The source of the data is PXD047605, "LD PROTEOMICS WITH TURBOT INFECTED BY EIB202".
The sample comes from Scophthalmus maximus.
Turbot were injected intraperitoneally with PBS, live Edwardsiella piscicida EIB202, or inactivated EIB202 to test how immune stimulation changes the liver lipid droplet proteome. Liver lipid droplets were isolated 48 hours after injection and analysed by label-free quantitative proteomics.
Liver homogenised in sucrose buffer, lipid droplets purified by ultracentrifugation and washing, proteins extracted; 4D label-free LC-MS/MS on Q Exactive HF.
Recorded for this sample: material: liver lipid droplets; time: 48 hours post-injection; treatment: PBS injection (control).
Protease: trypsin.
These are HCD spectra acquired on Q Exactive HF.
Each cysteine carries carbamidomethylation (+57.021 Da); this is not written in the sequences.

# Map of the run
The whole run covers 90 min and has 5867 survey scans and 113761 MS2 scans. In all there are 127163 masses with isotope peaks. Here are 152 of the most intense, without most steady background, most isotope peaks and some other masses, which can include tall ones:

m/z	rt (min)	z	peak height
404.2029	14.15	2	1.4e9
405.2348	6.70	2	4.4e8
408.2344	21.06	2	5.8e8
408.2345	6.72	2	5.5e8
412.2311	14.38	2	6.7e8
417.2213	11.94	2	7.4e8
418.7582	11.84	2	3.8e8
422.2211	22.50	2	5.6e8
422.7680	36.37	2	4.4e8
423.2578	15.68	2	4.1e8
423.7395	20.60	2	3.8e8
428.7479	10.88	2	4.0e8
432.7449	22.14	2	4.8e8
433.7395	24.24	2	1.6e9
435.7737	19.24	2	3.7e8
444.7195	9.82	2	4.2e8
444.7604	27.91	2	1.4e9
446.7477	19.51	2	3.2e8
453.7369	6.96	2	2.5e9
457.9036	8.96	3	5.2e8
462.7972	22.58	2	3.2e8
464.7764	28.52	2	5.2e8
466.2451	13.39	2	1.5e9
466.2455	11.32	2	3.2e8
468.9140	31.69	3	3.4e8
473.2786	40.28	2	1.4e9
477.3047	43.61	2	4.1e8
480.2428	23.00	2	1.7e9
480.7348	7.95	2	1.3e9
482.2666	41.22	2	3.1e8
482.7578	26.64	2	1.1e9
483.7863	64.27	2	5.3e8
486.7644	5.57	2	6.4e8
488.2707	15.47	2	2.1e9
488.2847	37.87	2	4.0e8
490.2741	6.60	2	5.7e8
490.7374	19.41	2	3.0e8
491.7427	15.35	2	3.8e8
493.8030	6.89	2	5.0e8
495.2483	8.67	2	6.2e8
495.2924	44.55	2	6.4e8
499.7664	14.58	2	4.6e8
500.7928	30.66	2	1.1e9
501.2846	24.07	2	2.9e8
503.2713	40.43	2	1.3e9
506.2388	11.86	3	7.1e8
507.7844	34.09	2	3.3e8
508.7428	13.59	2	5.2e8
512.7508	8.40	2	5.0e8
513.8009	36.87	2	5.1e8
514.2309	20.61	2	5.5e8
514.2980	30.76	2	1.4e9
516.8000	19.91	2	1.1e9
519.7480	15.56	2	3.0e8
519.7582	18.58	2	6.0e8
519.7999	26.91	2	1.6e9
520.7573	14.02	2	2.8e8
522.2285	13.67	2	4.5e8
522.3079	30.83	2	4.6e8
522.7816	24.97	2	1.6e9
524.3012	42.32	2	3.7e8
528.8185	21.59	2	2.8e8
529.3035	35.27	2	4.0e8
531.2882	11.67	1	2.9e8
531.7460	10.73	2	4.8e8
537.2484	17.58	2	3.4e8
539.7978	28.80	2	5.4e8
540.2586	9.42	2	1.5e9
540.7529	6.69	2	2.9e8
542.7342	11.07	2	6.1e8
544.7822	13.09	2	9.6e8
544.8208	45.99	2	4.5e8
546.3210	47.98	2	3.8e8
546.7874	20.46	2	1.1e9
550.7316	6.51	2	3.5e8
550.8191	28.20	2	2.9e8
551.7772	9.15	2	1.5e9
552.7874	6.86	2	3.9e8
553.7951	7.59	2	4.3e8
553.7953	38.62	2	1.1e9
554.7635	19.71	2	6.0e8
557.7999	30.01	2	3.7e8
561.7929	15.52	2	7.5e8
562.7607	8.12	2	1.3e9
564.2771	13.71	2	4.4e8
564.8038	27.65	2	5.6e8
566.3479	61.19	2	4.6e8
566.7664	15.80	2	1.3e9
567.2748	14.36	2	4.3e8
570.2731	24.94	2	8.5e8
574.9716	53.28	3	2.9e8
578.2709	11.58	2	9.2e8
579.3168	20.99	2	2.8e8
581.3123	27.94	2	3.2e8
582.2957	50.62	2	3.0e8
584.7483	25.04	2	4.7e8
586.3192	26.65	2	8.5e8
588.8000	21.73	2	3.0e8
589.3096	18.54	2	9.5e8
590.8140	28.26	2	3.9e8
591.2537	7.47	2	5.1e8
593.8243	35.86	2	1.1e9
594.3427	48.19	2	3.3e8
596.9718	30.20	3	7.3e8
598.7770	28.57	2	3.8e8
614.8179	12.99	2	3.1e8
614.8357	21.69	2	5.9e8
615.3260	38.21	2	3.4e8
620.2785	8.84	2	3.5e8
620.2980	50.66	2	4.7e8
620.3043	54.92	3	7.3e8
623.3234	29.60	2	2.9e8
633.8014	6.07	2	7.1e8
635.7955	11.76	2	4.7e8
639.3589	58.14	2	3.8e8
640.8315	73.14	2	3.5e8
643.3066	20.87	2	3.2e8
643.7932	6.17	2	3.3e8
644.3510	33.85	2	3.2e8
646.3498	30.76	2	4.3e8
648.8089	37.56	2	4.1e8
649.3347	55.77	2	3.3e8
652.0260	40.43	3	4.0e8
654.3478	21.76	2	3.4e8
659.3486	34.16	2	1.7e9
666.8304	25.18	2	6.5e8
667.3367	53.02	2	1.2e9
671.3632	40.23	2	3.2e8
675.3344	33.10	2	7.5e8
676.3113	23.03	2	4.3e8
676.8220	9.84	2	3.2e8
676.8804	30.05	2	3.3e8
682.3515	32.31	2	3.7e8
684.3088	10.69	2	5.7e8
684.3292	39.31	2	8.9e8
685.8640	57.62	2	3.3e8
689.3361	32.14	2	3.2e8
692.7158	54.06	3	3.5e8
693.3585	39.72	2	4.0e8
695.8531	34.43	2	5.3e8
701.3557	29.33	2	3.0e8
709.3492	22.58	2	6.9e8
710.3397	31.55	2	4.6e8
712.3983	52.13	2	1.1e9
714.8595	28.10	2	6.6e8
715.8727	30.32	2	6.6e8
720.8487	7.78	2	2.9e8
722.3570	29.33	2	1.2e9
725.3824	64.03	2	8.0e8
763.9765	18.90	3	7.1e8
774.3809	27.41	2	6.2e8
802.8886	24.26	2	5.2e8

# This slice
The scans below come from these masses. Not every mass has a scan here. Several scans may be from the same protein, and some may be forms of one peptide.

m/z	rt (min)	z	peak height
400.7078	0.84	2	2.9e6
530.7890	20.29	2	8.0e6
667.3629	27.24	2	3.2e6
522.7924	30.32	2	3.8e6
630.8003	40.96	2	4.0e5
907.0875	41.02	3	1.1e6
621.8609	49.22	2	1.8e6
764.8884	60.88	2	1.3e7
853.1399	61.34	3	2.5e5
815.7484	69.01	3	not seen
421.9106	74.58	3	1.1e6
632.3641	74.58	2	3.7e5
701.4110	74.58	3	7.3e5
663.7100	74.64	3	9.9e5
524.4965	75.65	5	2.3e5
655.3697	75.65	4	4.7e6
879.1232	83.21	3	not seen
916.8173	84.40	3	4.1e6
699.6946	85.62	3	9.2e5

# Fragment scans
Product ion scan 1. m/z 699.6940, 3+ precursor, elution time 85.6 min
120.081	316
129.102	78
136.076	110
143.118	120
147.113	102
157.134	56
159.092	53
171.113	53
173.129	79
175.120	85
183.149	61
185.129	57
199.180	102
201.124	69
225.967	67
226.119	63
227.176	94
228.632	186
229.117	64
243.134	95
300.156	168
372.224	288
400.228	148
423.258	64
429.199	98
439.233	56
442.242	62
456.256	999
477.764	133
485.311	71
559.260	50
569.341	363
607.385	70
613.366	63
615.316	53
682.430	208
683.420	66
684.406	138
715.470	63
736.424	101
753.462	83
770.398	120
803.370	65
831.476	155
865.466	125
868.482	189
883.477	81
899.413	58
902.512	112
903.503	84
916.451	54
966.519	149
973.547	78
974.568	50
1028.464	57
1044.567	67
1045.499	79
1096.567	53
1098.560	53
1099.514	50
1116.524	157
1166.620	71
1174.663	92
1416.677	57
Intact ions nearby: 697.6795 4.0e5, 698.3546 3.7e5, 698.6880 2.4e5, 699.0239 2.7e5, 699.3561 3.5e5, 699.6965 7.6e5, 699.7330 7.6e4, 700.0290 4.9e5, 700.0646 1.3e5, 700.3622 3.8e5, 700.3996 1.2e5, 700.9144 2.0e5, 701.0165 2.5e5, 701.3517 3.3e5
Marked peaks:
- y1, 175.12
- y4, 456.26
- y4(2+), 228.63
- y5, 569.34
- y6, 682.43
- y7, 753.46
- y8, 868.48
- b10, 916.45
- b11, 1045.50
- b12, 1116.52
- y4-NH3, 439.23
- y7-NH3, 736.42
- b10-NH3, 899.41
- b11-NH3, 1028.46
- internal-ALD, 300.16
- internal-EALD, 429.20
Leading candidate: DGNGSGTTLLEALDAILPPSR (90%)

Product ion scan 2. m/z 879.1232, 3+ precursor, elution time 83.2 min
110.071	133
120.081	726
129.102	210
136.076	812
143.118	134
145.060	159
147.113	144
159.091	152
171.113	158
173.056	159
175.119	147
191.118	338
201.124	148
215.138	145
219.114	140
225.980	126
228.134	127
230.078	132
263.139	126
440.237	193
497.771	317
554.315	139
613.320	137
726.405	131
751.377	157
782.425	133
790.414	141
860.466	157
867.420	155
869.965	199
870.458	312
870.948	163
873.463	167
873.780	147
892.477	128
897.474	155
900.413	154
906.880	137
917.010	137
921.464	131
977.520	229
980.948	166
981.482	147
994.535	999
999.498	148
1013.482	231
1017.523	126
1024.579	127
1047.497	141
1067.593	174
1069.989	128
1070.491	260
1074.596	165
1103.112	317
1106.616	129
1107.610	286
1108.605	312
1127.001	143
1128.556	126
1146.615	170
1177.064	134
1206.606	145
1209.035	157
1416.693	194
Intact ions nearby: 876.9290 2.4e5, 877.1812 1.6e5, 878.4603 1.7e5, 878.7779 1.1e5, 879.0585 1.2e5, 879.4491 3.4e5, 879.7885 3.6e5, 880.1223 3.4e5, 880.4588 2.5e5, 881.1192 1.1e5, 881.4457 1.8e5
Against scan 1, this peptide measures about 538.29 Da heavier. Moved by the same mass, divided by the ion's charge: that scan's y4 to 994.54 (y9 here), y4(2+) to 497.77 (y9(2+) here), y5 to 1107.61 (y10 here).
Marked peaks:
- y8, 897.47
- y9, 994.54
- y9(2+), 497.77
- y10, 1107.61
- y10(2+), 554.32
- y16(2+), 860.47
- y17(2+), 917.01
- y20(2+), 1074.60
- y21(2+), 1103.11
- y22(2+), 1146.62
- b2, 173.06
- y7-H2O, 782.43
- y8-H2O(2+), 440.24
- y9-NH3, 977.52
- a2, 145.06
- precursor-NH3(3+), 873.46
- y10 iso1, 1108.61
Leading candidate: DGNGSGTTLLEALDAILPPSRPTDKP (90%)

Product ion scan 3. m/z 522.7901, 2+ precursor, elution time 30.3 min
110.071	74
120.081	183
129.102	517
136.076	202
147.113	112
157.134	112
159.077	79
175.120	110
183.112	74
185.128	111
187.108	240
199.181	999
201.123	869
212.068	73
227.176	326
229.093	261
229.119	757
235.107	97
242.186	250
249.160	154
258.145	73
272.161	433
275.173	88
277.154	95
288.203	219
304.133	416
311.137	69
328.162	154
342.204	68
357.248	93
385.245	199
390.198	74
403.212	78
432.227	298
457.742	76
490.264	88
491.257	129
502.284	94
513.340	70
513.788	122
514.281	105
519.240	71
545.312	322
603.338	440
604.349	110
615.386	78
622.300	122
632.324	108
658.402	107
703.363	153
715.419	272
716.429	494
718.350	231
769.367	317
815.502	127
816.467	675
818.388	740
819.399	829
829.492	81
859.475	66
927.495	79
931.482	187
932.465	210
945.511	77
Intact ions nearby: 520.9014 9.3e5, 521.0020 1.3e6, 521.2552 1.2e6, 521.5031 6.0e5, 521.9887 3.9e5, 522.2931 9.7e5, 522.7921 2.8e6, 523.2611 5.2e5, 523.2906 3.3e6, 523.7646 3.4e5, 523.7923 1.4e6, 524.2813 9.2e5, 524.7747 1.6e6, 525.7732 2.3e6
Marked peaks:
- y3, 304.13
- y4, 432.23
- y5, 545.31
- y6, 658.40
- y7, 715.42
- y8, 816.47
- y9, 945.51
- b2, 229.12
- y9-H2O, 927.50
- a2, 201.12
- precursor-H2O(2+), 513.79
- precursor-NH3(2+), 514.28
- internal-TGI, 272.16
- internal-TGIL, 385.25
Leading candidate: VETGILKPGM (99%)

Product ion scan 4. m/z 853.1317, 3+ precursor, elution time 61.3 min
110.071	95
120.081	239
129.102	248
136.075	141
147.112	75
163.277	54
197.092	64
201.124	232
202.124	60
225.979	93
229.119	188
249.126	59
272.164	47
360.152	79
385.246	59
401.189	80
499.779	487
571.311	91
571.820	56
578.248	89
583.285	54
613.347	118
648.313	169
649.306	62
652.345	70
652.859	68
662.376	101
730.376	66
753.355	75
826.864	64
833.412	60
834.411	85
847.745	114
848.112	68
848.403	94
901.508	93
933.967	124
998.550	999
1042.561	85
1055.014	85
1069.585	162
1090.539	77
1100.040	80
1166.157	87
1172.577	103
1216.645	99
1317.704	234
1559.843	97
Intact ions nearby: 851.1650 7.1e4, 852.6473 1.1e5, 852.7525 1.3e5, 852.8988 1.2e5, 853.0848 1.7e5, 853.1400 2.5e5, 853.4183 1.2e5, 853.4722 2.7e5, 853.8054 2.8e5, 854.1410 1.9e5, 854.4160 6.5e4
Marked peaks:
- y1, 147.11
- y8, 901.51
- y9, 998.55
- y9(2+), 499.78
- y10, 1069.59
- y11, 1216.65
- y12, 1317.70
- b2, 229.12
- b6, 613.35
- b10, 1042.56
- b11(2+), 571.31
- b15, 1559.84
- y1-H2O, 129.10
- b13-H2O(2+), 662.38
- a2, 201.12
- internal-TGIL, 385.25
- immonium F, 120.08
Leading candidate: VETGILKPGM(+15.99)VVTFAPPNLTTEVK (90%)

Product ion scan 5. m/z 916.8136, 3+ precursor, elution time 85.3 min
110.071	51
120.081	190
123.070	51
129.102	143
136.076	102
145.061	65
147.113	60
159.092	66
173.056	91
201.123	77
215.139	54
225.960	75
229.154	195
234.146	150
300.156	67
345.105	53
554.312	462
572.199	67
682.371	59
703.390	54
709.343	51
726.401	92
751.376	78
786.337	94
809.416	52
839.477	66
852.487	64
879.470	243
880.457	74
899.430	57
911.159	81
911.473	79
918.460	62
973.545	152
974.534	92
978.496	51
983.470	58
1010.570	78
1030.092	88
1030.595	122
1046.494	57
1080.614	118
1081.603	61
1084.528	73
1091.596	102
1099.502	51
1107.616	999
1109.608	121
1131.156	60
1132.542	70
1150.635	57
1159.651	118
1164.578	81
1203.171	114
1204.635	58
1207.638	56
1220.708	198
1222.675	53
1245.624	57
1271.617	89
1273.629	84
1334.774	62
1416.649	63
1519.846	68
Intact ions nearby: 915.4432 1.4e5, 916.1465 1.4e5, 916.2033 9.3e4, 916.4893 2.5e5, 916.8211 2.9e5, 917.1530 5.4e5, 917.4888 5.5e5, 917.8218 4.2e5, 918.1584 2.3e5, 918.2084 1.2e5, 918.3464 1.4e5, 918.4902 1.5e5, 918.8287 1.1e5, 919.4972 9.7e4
Against scan 2, the neutral mass is about 113.07 Da heavier. The peaks in common include that scan's b2. Moved by the same mass, divided by the ion's charge: that scan's y9 to 1107.62 (y10 here), y9(2+) to 554.31 (y10(2+) here), y10 to 1220.71 (y11 here), y17(2+) to 973.55 (y18(2+) here), y20(2+) to 1131.16 (y21(2+) here).
Marked peaks:
- y2, 229.15
- y9, 1010.57
- y10, 1107.62
- y10(2+), 554.31
- y11, 1220.71
- y14, 1519.85
- y16(2+), 852.49
- y18(2+), 973.55
- y19(2+), 1030.09
- y20(2+), 1080.61
- y21(2+), 1131.16
- y22(2+), 1159.65
- y23(2+), 1203.17
- b2, 173.06
- y22-H2O(2+), 1150.64
- y24-H2O(2+), 1222.68
- b7-NH3, 572.20
- b9-NH3, 786.34
- b12-NH3, 1099.50
- a2, 145.06
- internal-TL, 215.14
- internal-ALD, 300.16
- y19(2+) iso1, 1030.60
Leading candidate: DGNGSGTTLLEALDAILPPSRPTDKPL (99%)

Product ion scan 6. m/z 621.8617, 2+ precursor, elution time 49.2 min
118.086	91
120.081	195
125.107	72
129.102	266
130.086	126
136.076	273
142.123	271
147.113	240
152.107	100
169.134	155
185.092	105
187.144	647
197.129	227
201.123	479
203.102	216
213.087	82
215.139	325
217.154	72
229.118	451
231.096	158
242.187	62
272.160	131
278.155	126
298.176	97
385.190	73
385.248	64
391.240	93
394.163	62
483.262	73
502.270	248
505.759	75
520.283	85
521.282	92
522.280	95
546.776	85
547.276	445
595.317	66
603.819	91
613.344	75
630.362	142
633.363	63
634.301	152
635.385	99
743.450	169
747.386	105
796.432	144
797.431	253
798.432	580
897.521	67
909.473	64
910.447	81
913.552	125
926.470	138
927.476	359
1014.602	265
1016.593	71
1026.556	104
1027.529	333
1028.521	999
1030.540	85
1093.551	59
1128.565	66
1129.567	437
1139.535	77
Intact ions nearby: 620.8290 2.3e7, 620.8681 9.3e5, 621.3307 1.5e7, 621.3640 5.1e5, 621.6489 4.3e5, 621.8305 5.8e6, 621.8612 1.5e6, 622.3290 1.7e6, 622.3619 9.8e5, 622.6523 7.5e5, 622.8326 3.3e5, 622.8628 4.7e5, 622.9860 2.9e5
Relative to scan 3, this peptide measures about 198.14 Da heavier. Recurring here: that scan's b2. Moved by the same mass: scan 3's y3 to 502.27 (y5 here), y4 to 630.36 (y6 here), y5 to 743.45 (y7 here), y7 to 913.55 (y9 here), y8 to 1014.60 (y10 here).
Marked peaks:
- y1, 118.09
- y2, 217.15
- y5, 502.27
- y6, 630.36
- y7, 743.45
- y9, 913.55
- y10, 1014.60
- b2, 229.12
- b10, 1026.56
- a2, 201.12
Leading candidate: VETGILKPGMVV (99%)

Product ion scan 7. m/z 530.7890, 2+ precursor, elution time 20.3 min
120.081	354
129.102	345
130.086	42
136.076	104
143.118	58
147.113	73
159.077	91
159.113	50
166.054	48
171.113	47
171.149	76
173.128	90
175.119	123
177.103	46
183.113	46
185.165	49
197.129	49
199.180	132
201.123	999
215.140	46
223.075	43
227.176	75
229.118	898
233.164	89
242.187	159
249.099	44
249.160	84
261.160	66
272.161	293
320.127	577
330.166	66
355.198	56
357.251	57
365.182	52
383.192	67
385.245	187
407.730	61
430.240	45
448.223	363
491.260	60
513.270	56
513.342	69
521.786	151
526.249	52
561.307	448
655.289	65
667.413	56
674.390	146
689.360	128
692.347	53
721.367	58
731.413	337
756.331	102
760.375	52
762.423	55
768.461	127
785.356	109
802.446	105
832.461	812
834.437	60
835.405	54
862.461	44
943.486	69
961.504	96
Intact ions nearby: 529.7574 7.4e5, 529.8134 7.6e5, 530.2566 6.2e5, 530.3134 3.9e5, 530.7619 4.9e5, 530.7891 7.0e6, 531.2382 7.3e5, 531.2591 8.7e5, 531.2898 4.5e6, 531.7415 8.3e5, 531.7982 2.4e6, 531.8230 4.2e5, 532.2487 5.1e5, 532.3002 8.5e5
Against scan 3, the neutral mass is about 16.00 Da heavier. Shared peaks include scan 3's b2. Moved by the same mass: scan 3's y3 to 320.13, y4 to 448.22, y5 to 561.31, y6 to 674.39, y7 to 731.41.
Marked peaks:
- y1, 166.05
- y2, 223.08
- y3, 320.13
- y4, 448.22
- y5, 561.31
- y6, 674.39
- y7, 731.41
- y8, 832.46
- y9, 961.50
- b2, 229.12
- b3, 330.17
- y2-CH4SO, 159.08
- y7-CH4SO, 667.41
- y8-CH4SO, 768.46
- y8-H2O(2+), 407.73
- y9-H2O, 943.49
- a2, 201.12
- precursor-H2O(2+), 521.79
- internal-GI-CO, 143.12
- internal-GI, 171.11
- internal-IL-CO, 199.18
- internal-IL, 227.18
- internal-LK, 242.19
- internal-TGI, 272.16
- internal-TGIL, 385.25
Leading candidate: VETGILKPGM(+15.99) (98%)

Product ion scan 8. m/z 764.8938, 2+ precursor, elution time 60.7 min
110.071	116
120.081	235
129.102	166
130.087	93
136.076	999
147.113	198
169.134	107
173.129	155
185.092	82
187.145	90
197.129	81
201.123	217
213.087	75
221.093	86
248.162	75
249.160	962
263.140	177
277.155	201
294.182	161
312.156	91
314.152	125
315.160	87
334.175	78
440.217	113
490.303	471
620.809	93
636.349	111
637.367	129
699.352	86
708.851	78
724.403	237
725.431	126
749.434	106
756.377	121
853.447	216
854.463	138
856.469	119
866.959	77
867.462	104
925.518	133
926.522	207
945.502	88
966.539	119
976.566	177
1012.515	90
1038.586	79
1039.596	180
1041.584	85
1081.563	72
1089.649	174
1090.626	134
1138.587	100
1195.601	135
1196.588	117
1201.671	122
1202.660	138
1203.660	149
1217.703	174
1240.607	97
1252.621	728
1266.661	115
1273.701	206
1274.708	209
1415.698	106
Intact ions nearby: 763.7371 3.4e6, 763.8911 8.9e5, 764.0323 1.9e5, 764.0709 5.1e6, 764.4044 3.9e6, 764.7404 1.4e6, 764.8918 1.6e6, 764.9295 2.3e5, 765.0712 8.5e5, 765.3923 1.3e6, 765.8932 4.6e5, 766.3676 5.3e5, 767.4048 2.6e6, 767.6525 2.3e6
Marked peaks:
- y1, 147.11
- y2, 294.18
- y4, 490.30
- y5, 637.37
- y6, 724.40
- y7, 853.45
- y8, 966.54
- y9, 1081.56
- y10, 1138.59
- y11, 1195.60
- y12, 1252.62
- y13, 1415.70
- b2, 277.16
- b3, 334.18
- y1-H2O, 129.10
- y1-NH3, 130.09
- a2, 249.16
- precursor-NH3(2+), 756.38
- internal-PV-CO, 169.13
- internal-PV, 197.13
- internal-YG, 221.09
- immonium F, 120.08
- immonium Y, 136.08
Leading candidate: LYGGGDLESFPVFK (90%)
Apparently also in the isolation window: DPVQLNLLYVQAR, 2+, precursor 764.93. Ions: b2 213.09, b3 312.16, b4 440.22, y5 636.35, y6 749.43, y9 1089.65, y10 1217.70

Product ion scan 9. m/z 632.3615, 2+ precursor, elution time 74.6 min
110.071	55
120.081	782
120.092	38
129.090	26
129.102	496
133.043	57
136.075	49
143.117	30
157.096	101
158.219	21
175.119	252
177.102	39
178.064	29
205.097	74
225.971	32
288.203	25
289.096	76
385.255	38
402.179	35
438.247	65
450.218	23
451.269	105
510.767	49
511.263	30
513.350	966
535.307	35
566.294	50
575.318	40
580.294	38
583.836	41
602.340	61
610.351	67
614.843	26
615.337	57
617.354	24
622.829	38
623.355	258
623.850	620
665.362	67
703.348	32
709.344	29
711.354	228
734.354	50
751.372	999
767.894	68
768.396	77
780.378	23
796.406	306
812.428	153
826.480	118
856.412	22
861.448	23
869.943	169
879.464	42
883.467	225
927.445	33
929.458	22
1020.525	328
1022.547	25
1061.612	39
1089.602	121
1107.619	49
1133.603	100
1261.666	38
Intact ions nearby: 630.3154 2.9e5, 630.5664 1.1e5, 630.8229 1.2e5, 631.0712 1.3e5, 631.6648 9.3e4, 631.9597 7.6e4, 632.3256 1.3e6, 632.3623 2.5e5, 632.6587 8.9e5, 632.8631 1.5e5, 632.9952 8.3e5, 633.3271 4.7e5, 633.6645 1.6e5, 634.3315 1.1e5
Marked peaks:
- y1, 175.12
- y2, 288.20
- y3, 385.26
- y4, 513.35
- y7, 826.48
- y10(2+), 583.84
- b4, 438.25
- b7, 751.37
- b8, 879.46
- b10, 1089.60
- y10-NH3(2+), 575.32
- b2-H2O, 177.10
- b7-NH3, 734.35
- b8-H2O, 861.45
- a10, 1061.61
- precursor-H2O(2+), 623.36
- precursor-NH3(2+), 623.85
Leading candidate: PPSRPTDKPLR (99%)

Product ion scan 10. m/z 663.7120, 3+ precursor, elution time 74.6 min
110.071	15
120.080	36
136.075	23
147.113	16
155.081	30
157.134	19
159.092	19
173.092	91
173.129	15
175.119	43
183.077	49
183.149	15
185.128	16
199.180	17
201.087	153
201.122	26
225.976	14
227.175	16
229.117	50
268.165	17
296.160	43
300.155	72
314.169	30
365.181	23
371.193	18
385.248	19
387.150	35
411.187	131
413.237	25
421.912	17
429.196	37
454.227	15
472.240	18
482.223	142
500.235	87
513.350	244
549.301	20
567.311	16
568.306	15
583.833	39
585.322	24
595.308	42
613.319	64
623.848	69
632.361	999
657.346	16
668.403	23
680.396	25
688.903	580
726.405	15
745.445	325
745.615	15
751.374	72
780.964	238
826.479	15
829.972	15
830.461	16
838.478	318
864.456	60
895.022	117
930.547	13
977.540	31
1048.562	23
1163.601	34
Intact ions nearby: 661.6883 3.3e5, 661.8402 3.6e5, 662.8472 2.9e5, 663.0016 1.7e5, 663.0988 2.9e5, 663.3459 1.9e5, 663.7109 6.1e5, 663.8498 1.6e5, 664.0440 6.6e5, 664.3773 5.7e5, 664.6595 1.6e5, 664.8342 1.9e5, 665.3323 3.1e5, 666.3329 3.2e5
Compared with scan 9, the neutral mass is about 725.41 Da heavier. Recurring here: scan 9's y1, y4, y7 and y10(2+).
Marked peaks:
- y1, 175.12
- y4, 513.35
- y7, 826.48
- y10(2+), 583.83
- y11(2+), 632.36
- y12(2+), 688.90
- y13(2+), 745.45
- y14(2+), 780.96
- y15(2+), 838.48
- y16(2+), 895.02
- y17(2+), 930.55
- b2, 201.09
- b3, 314.17
- b4, 429.20
- b5, 500.24
- b6, 613.32
- b7, 726.41
- y11-NH3(2+), 623.85
- y12-NH3(2+), 680.40
- y15-NH3(2+), 829.97
- b2-H2O, 183.08
- b3-H2O, 296.16
- b4-H2O, 411.19
- b5-H2O, 482.22
- b6-H2O, 595.31
- a2, 173.09
- a5, 472.24
- a6, 585.32
- internal-AL-CO, 157.13
- internal-AL, 185.13
- internal-IL-CO, 199.18
- internal-LD-CO, 201.12
- internal-IL, 227.18
- internal-LD, 229.12
- internal-ALD, 300.16
- internal-ALDA, 371.19
- internal-LDAI, 413.24
Leading candidate: EALDAILPPSRPTDKPLR (99%)

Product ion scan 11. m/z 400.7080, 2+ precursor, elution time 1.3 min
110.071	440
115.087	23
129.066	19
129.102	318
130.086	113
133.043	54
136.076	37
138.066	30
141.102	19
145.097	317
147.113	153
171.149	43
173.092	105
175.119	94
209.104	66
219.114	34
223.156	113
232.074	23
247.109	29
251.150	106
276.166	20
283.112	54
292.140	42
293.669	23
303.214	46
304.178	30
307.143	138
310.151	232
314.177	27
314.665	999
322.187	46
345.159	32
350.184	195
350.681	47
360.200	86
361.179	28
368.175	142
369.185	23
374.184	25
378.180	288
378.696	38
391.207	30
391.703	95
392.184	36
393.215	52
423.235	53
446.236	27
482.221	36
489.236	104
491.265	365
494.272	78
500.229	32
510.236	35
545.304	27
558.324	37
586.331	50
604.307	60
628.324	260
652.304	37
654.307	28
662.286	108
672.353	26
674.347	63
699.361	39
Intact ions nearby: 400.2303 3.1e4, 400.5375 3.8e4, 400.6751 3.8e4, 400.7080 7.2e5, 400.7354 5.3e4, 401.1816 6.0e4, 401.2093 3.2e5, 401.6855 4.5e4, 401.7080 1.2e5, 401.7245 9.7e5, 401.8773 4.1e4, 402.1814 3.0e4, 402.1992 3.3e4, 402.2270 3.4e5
Marked peaks:
- y1, 147.11
- y2, 307.14
- y3, 378.18
- y4, 491.27
- y5, 628.32
- y5(2+), 314.67
- y6, 699.36
- y6(2+), 350.18
- b2, 173.09
- b3, 310.15
- b4, 423.24
- b5, 494.27
- b6, 654.31
- y1-H2O, 129.10
- y1-NH3, 130.09
- b3-H2O, 292.14
- a2, 145.10
- precursor-H2O(2+), 391.70
- internal-AH, 209.10
- internal-HI-CO, 223.16
- internal-AC, 232.07
- internal-HI, 251.15
- internal-AHI, 322.19
- internal-IAC, 345.16
- internal-HIAC, 482.22
- immonium H, 110.07
- immonium C(cam), 133.04
Leading candidate: TAHIACK (99%)

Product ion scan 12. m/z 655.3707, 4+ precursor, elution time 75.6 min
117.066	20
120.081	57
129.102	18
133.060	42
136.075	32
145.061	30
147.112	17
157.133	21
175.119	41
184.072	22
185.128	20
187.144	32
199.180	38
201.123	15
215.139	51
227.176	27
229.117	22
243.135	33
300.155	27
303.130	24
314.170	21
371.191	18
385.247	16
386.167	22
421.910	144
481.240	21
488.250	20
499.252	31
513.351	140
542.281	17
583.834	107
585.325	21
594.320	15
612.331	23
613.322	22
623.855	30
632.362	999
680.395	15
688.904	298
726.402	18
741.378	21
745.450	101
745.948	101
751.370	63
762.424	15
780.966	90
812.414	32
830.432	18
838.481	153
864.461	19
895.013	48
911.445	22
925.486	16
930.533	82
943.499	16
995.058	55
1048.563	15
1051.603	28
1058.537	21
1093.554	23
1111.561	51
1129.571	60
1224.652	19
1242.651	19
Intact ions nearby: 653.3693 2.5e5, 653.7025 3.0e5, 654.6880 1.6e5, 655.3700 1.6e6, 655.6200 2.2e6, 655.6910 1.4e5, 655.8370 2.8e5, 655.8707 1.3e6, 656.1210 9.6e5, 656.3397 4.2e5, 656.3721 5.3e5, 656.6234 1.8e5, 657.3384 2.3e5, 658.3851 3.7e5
Relative to scan 10, the neutral mass is about 629.34 Da heavier. The peaks in common include that scan's y10(2+), y11(2+), y12(2+), y13(2+), y14(2+), y15(2+), y16(2+) and y17(2+). Shifted by that mass: that scan's b2 to 830.43 (b9 here), b3 to 943.50 (b10 here), b4 to 1058.54 (b11 here), b5 to 1129.57 (b12 here), b6 to 1242.65 (b13 here).
Marked peaks:
- y1, 175.12
- y4, 513.35
- y10(2+), 583.83
- y11(2+), 632.36
- y11(3+), 421.91
- y12(2+), 688.90
- y13(2+), 745.45
- y14(2+), 780.97
- y15(2+), 838.48
- y16(2+), 895.01
- y17(2+), 930.53
- y18(2+), 995.06
- y19(2+), 1051.60
- b2, 145.06
- b4, 303.13
- b9, 830.43
- b10, 943.50
- b11, 1058.54
- b12, 1129.57
- b13, 1242.65
- y11-NH3(2+), 623.86
- y12-NH3(2+), 680.40
- b3-H2O, 184.07
- b5-H2O, 386.17
- b6-H2O, 499.25
- b7-H2O, 612.33
- b8-H2O, 741.38
- b9-H2O, 812.41
- b12-H2O, 1111.56
- b13-H2O, 1224.65
- a2, 117.07
- internal-AL-CO, 157.13
- internal-AL, 185.13
- internal-TL-CO, 187.14
- internal-LL-CO, 199.18
- internal-LD-CO, 201.12
- internal-TL, 215.14
- internal-LL, 227.18
- internal-LD, 229.12
- internal-LE, 243.14
- internal-ALD, 300.16
- internal-LEA, 314.17
- internal-ALDA, 371.19
- y13(2+) iso1, 745.95
Leading candidate: GSGTTLLEALDAILPPSRPTDKPLR (99%)

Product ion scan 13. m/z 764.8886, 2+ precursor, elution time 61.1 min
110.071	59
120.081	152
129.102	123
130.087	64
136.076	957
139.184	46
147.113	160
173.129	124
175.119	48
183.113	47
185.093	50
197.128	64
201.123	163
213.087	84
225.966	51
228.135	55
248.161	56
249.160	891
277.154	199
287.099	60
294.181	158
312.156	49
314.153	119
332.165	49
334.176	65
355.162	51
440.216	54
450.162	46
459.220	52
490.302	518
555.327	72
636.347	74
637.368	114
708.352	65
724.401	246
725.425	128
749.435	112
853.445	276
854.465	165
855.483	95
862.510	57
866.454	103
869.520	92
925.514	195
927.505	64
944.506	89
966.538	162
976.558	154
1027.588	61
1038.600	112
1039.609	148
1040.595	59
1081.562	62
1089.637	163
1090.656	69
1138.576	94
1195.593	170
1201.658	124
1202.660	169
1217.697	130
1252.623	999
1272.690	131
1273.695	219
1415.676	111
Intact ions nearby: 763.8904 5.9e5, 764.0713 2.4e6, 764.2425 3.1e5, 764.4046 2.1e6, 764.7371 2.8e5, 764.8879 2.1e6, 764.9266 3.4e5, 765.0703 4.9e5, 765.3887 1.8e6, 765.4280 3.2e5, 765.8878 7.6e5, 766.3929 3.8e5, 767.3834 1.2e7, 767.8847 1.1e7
The same precursor as scan 8 and at about the same time. Recurring here: that scan's y6, y7, y8, y9, y10, y11, y12 and y13.
Marked peaks:
- y1, 147.11
- y2, 294.18
- y4, 490.30
- y5, 637.37
- y6, 724.40
- y7, 853.45
- y8, 966.54
- y9, 1081.56
- y10, 1138.58
- y11, 1195.59
- y12, 1252.62
- y13, 1415.68
- y13(2+), 708.35
- b2, 277.15
- b3, 334.18
- y1-H2O, 129.10
- y1-NH3, 130.09
- a2, 249.16
- internal-PV, 197.13
- internal-GGGD, 287.10
- immonium F, 120.08
- immonium Y, 136.08
Leading candidate: LYGGGDLESFPVFK (99%)
Apparently also in the isolation window: DPVQLNLLYVQAR, 2+, precursor 764.93. Ions: y1 175.12, b2 213.09, b3 312.16, b4 440.22, y5 636.35, y6 749.44, y7 862.51, y8 976.56, y9 1089.64, y10 1217.70

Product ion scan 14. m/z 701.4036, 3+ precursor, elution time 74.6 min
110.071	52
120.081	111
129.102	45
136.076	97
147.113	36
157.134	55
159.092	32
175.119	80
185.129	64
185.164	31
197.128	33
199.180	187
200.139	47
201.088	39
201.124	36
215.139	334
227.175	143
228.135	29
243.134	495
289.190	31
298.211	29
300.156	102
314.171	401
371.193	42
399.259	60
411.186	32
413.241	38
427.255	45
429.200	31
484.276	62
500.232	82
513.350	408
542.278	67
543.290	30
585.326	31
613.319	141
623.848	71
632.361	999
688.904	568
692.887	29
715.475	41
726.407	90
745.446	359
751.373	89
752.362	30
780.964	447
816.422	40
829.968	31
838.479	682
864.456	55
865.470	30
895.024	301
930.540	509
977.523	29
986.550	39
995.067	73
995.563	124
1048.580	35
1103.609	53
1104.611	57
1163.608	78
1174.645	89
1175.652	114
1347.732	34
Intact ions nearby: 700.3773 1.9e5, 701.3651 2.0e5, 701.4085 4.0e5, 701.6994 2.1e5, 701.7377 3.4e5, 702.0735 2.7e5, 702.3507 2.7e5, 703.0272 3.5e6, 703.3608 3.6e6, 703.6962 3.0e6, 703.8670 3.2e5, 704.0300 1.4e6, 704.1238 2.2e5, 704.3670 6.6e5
Compared with scan 10, this peptide measures about 113.07 Da heavier. Recurring here: scan 10's y4, y11(2+), y12(2+), y13(2+), y14(2+), y15(2+), y16(2+) and y17(2+). Shifted by that mass: that scan's b2 to 314.17 (b3 here), b3 to 427.26 (b4 here), b4 to 542.28 (b5 here), b5 to 613.32 (b6 here), b6 to 726.41 (b7 here).
Marked peaks:
- y1, 175.12
- y4, 513.35
- y11(2+), 632.36
- y12(2+), 688.90
- y13(2+), 745.45
- y14(2+), 780.96
- y15(2+), 838.48
- y16(2+), 895.02
- y17(2+), 930.54
- y18(2+), 995.07
- b2, 243.13
- b3, 314.17
- b4, 427.26
- b5, 542.28
- b6, 613.32
- b7, 726.41
- y11-NH3(2+), 623.85
- y15-NH3(2+), 829.97
- y18-NH3(2+), 986.55
- a2, 215.14
- a4, 399.26
- a6, 585.33
- internal-AL-CO, 157.13
- internal-AL, 185.13
- internal-IL-CO, 199.18
- internal-EA, 201.09
- internal-IL, 227.18
- internal-AIL, 298.21
- internal-ALD, 300.16
- internal-ALDA, 371.19
- internal-LDAI, 413.24
- internal-EALD, 429.20
- y18(2+) iso1, 995.56
Leading candidate: LEALDAILPPSRPTDKPLR (99%)

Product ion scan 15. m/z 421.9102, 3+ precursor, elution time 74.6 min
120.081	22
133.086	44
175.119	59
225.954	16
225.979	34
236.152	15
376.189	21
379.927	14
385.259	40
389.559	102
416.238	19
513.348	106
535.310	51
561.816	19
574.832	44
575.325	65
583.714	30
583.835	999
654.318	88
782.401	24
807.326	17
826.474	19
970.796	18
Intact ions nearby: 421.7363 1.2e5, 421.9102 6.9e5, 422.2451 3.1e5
The same neutral mass as scan 9, in a different charge state and at about the same time. Recurring here: that scan's y1, y3, y4, y7 and y10(2+).
Marked peaks:
- y1, 175.12
- y3, 385.26
- y4, 513.35
- y7, 826.47
- y9(2+), 535.31
- y10(2+), 583.84
- y10(3+), 389.56
- b7(2+), 376.19
- y10-H2O(2+), 574.83
- y10-NH3(2+), 575.33
- precursor-NH3(3+), 416.24
- internal-PSRPTD, 654.32
Leading candidate: PPSRPTDKPLR (99%)

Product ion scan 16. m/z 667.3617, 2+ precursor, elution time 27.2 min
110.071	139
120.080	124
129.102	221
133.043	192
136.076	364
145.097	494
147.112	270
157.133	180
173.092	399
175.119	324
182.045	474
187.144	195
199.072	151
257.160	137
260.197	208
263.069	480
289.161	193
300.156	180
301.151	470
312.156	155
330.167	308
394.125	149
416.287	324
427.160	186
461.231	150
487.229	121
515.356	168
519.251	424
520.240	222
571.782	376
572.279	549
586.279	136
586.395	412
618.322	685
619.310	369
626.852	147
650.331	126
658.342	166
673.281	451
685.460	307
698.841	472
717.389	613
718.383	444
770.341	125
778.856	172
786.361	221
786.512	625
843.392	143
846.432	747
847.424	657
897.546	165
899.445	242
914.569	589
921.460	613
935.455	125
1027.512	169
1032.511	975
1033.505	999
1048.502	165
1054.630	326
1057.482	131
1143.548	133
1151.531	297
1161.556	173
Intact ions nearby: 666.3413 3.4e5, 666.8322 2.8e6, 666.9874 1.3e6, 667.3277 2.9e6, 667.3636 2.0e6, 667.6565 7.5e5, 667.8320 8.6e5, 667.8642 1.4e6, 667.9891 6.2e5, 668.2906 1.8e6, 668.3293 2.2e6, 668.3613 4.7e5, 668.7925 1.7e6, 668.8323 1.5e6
Marked peaks:
- y1, 147.11
- y2, 260.20
- y4, 416.29
- y5, 515.36
- y6, 586.40
- y7, 685.46
- y8, 786.51
- y9, 914.57
- b2, 263.07
- y1-H2O, 129.10
- y9-NH3, 897.55
- y10-NH3, 1054.63
- b2-CH4SO, 199.07
Leading candidate: DM(+15.99)R(+0.98)QTVAVGVIK (90%)

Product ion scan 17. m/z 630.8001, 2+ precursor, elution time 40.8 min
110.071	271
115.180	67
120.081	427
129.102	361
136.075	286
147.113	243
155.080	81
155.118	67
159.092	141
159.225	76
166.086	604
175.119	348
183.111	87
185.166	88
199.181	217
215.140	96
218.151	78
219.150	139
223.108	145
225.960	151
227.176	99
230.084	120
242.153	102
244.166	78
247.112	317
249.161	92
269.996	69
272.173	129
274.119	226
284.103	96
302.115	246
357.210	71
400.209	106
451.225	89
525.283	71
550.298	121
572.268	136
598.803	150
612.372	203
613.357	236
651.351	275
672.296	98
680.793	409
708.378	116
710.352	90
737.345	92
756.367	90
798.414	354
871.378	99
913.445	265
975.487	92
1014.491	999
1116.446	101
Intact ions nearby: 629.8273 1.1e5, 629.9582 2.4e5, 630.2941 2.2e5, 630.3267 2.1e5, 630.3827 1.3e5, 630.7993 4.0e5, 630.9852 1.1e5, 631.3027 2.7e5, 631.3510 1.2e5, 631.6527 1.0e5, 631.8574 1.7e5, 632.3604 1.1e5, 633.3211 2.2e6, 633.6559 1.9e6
Marked peaks:
- y1, 175.12
- y3, 451.23
- y4, 550.30
- y5, 651.35
- y6, 798.41
- y7, 913.45
- y8, 1014.49
- b2, 247.11
- y9-H2O(2+), 572.27
- b2-CH4SO, 183.11
- precursor-CH4SO(2+), 598.80
- immonium F, 120.08
Leading candidate: VM(+15.99)TDFTVFER (99%)

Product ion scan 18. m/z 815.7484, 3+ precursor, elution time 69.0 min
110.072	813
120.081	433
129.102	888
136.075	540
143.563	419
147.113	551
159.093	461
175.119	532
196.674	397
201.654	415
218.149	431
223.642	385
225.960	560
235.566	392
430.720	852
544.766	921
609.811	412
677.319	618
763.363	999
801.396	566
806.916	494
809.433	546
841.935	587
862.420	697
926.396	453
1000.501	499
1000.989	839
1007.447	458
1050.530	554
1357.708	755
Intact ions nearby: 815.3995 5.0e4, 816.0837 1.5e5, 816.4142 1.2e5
Marked peaks:
- y1, 147.11
- y3(2+), 223.64
- y11, 1357.71
- y14(2+), 841.94
- b6, 763.36
- b7(2+), 430.72
- b9(2+), 544.77
- b15(2+), 862.42
- b17(2+), 1000.50
- y1-H2O, 129.10
- immonium F, 120.08
- immonium W, 159.09
Leading candidate: REDSFKPPMPVLNPDFEWLK (75%)

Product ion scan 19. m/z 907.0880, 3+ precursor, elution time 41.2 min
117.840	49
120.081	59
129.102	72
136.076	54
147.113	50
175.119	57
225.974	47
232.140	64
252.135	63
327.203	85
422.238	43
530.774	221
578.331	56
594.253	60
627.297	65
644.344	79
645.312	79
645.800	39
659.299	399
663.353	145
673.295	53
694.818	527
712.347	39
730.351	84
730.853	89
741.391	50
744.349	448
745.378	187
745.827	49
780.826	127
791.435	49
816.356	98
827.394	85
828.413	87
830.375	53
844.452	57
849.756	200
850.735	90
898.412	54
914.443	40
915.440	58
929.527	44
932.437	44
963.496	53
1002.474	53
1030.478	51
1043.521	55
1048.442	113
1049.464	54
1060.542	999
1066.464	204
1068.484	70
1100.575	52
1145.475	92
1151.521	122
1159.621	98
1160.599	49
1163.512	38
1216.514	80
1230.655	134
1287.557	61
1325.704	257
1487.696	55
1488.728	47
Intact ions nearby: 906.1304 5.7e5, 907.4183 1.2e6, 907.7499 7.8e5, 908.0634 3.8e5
Marked peaks: -
Leading candidate: unknown

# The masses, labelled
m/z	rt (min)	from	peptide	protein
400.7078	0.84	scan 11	TAHIACK	Elongation factor 1-alpha (A0A6A4RWJ6)
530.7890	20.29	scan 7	VETGILKPGM(+15.99)	Elongation factor 1-alpha (A0A6A4RWJ6)
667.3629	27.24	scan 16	DM(+15.99)R(+0.98)QTVAVGVIK	Elongation factor 1-alpha (A0A6A4RWJ6)
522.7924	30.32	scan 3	VETGILKPGM	Elongation factor 1-alpha (A0A6A4RWJ6)
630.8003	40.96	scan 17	VM(+15.99)TDFTVFER	Putative WD repeat-containing protein mio isoform 2 (A0A2U9CGM9)
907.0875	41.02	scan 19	no label	-
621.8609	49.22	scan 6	VETGILKPGMVV	Elongation factor 1-alpha (A0A6A4RWJ6)
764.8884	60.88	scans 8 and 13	LYGGGDLESFPVFK	ATP synthase peripheral stalk subunit F6, mitochondrial (A0A8D3E6E2)
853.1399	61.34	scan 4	VETGILKPGM(+15.99)VVTFAPPNLTTEVK	Elongation factor 1-alpha (A0A6A4RWJ6)
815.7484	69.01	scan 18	REDSFKPPMPVLNPDFEWLK (uncertain)	macc1, if the peptide is right
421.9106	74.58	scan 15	PPSRPTDKPLR	Elongation factor 1-alpha (A0A6A4RWJ6)
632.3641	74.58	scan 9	PPSRPTDKPLR	Elongation factor 1-alpha (A0A6A4RWJ6)
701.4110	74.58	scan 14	LEALDAILPPSRPTDKPLR	Elongation factor 1-alpha (A0A6A4RWJ6)
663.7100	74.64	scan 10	EALDAILPPSRPTDKPLR	Elongation factor 1-alpha (A0A6A4RWJ6)
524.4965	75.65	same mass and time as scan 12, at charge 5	GSGTTLLEALDAILPPSRPTDKPLR	Elongation factor 1-alpha (A0A6A4RWJ6)
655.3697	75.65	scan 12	GSGTTLLEALDAILPPSRPTDKPLR	Elongation factor 1-alpha (A0A6A4RWJ6)
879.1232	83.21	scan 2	DGNGSGTTLLEALDAILPPSRPTDKP	Elongation factor 1-alpha (A0A6A4RWJ6)
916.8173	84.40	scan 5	DGNGSGTTLLEALDAILPPSRPTDKPL	Elongation factor 1-alpha (A0A6A4RWJ6)
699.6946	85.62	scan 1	DGNGSGTTLLEALDAILPPSR	Elongation factor 1-alpha (A0A6A4RWJ6)

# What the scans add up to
- Scans 1, 2, 3, 4, 5, 6, 7, 9, 10, 11, 12, 14, 15 and 16: 12 peptides of Elongation factor 1-alpha (F2P81_023080, A0A6A4RWJ6). These scans cover residues 220-247, 267-290, 365-371 and 428-439 of its 462 residues.